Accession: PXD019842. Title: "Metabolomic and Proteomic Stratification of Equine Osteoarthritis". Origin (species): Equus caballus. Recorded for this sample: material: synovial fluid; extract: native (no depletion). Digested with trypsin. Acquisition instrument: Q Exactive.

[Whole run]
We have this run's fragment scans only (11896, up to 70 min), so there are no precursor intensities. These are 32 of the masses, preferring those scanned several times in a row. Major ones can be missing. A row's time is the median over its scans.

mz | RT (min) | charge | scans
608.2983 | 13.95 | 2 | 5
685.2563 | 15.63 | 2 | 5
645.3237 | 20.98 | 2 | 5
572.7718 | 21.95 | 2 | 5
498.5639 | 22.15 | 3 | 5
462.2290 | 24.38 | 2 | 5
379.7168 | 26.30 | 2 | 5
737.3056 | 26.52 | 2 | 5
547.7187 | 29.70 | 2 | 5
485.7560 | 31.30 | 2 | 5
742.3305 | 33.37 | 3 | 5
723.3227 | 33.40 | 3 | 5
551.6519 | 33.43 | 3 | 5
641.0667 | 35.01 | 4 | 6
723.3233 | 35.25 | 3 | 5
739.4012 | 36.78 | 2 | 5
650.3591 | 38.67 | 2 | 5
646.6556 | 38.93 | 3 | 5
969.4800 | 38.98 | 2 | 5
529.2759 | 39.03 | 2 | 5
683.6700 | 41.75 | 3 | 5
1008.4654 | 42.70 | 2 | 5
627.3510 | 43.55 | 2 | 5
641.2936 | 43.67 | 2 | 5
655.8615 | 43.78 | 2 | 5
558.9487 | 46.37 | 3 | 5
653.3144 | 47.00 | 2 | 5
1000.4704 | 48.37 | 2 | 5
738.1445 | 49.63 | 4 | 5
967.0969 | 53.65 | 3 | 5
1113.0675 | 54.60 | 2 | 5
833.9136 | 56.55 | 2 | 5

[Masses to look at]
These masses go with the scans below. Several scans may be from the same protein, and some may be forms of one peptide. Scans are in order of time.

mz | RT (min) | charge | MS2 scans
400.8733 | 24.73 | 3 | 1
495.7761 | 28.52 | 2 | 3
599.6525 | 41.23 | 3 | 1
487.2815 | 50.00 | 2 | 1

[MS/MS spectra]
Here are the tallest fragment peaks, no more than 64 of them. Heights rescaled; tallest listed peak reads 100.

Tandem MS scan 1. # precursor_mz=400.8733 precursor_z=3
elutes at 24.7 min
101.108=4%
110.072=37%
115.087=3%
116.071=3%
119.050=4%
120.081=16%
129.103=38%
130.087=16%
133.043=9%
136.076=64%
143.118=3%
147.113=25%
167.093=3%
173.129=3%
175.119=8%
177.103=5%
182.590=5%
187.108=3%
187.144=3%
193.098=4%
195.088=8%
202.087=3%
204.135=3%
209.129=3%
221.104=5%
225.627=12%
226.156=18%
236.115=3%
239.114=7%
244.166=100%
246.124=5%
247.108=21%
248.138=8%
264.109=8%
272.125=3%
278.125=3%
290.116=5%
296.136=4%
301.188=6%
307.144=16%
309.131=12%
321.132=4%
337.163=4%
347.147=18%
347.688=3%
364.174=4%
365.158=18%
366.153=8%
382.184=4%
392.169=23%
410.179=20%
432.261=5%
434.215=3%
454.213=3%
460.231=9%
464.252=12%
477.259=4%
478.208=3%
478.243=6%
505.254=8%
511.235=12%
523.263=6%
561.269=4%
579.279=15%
Putative peptide: (cam)-GGHTLVDGYPK (60%) / GGH(cam)TLVDGYPK (15%)
The fragments leave the site open.
Source protein: Hemopexin (HPX, F6X1I8), if the peptide is right
Matched peaks (best match): 101.108 (Imm-K); 110.072 (Imm-H); 129.103 (y_1-H2O); 130.087 (y_1-NH3); 136.076 (Imm-Y); 147.113 (y_1); 167.093 (internal GH-CO); 195.088 (internal GH); 221.104 (internal HT-H2O); 226.156 (y_2-H2O); 239.114 (internal HT); 244.166 (y_2); 272.125 (internal VDG); 278.125 (internal GHT-H2O); 296.136 (internal GHT); 309.131 (b_3); 382.184 (a_4); 392.169 (b_4-H2O); 410.179 (b_4); 464.252 (y_4); 505.254 (b_5-H2O); 523.263 (b_5); 561.269 (y_5-H2O); 579.279 (y_5)

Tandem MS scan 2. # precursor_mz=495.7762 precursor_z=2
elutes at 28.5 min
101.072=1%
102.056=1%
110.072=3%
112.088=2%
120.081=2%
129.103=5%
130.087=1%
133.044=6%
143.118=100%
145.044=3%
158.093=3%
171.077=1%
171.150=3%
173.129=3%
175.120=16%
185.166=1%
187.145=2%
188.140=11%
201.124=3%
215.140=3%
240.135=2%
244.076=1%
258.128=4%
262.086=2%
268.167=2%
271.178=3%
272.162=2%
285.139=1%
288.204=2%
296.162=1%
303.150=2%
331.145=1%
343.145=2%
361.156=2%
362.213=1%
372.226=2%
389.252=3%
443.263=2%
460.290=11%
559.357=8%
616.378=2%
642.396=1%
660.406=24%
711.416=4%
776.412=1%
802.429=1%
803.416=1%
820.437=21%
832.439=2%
Putative peptide: none found

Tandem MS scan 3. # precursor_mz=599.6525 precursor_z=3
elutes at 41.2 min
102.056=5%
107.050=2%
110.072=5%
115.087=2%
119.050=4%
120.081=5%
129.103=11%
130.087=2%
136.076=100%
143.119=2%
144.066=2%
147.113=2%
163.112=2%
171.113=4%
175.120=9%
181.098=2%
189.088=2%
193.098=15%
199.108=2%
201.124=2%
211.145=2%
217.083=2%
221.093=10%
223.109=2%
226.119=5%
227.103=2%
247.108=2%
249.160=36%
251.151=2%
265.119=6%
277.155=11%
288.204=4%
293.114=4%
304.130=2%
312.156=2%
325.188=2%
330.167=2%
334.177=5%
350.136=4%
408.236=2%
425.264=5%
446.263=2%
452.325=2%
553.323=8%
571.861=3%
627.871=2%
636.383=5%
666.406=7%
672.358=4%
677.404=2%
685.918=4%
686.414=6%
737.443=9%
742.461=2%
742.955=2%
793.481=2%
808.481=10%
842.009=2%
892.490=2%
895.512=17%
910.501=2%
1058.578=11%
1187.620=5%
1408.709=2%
Putative peptide: LYLGYEYSAAIQHLR (99%)
Source protein: Transferrin (TF, F6PKE1)
Matched peaks: 102.056 (Imm-E); 110.072 (Imm-H); 136.076 (Imm-Y); 143.119 (internal LG-CO); 171.113 (internal LG); 175.120 (y_1); 193.098 (internal GY-CO); 221.093 (internal GY); 249.160 (a_2); 251.151 (internal HL); 265.119 (internal YE-CO); 277.155 (b_2); 288.204 (y_2); 293.114 (internal YE); 334.177 (internal YLG); 350.136 (internal GYE); 408.236 (y_3-NH3); 425.264 (y_3); 553.323 (y_4); 666.406 (y_5); 737.443 (y_6); 808.481 (y_7); 895.512 (y_8); 1058.578 (y_9); 1187.620 (y_10)

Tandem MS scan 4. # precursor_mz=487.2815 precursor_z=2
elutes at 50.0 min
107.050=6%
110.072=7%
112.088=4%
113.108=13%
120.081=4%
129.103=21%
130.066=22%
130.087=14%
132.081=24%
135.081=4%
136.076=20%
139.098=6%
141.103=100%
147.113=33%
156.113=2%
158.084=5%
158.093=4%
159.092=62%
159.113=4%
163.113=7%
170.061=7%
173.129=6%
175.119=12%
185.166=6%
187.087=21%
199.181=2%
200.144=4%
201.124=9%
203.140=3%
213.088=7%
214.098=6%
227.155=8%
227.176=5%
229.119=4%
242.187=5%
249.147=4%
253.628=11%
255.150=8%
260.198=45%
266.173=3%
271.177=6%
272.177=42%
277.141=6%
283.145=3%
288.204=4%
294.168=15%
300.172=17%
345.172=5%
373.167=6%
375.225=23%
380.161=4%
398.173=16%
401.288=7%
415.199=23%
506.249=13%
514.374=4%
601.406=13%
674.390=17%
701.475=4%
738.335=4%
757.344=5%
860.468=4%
Putative peptide: LWWLDLK (80%)
Source protein: Hemopexin (HPX, F6X1I8), if the peptide is right
Matched peaks: 129.103 (y_1-H2O); 130.087 (y_1-NH3); 147.113 (y_1); 159.092 (Imm-W); 242.187 (y_2-H2O); 260.198 (y_2); 272.177 (a_2); 300.172 (b_2); 375.225 (y_3); 415.199 (internal WLD); 674.390 (y_5); 860.468 (y_6)
Probably co-isolated: RHPDYSVSLLLR, 3+, precursor 485.94. Ions: 175.119 (y_1); 288.204 (y_2); 294.168 (b_2); 401.288 (y_3); 506.249 (b_4); 514.374 (y_4); 601.406 (y_5)

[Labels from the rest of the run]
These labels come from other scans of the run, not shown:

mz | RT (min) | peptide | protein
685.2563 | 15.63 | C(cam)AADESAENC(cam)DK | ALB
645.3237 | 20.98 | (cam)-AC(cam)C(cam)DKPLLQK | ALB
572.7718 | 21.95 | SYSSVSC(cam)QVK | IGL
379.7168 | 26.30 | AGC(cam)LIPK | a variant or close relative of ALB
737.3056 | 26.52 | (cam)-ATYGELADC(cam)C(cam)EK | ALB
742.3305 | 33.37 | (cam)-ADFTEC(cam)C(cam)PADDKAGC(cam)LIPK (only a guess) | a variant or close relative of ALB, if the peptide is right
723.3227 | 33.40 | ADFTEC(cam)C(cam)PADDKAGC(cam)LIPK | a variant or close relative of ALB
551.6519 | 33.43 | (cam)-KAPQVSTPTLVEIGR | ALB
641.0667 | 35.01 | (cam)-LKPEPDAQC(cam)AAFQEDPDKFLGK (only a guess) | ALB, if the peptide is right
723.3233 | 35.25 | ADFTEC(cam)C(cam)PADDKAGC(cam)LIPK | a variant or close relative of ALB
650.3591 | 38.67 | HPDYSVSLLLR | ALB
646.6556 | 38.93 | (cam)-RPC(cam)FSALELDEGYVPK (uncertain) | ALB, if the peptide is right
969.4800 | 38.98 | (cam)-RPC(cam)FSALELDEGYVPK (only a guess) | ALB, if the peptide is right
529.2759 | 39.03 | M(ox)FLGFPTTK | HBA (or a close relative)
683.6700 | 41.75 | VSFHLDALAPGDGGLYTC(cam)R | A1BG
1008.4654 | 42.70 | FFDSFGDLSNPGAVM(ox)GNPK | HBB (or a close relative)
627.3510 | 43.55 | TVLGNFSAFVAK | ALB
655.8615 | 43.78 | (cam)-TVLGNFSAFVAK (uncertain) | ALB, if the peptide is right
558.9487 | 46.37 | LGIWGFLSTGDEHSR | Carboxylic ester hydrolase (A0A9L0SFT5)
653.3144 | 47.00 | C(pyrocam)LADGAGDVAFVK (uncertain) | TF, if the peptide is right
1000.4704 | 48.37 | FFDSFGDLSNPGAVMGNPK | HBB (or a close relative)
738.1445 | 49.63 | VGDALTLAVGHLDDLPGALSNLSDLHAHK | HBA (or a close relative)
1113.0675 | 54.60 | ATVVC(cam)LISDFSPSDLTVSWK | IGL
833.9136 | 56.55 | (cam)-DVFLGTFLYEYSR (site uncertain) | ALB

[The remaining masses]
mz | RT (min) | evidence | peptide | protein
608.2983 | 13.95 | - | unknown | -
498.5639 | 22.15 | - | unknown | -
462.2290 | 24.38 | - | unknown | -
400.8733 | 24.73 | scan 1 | (cam)-GGHTLVDGYPK (uncertain) | HPX, if the peptide is right
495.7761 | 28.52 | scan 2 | unknown | -
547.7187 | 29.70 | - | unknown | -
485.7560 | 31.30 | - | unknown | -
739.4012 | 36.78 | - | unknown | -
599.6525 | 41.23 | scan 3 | LYLGYEYSAAIQHLR | Transferrin (F6PKE1)
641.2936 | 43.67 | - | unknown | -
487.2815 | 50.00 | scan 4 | LWWLDLK (uncertain) | HPX, if the peptide is right
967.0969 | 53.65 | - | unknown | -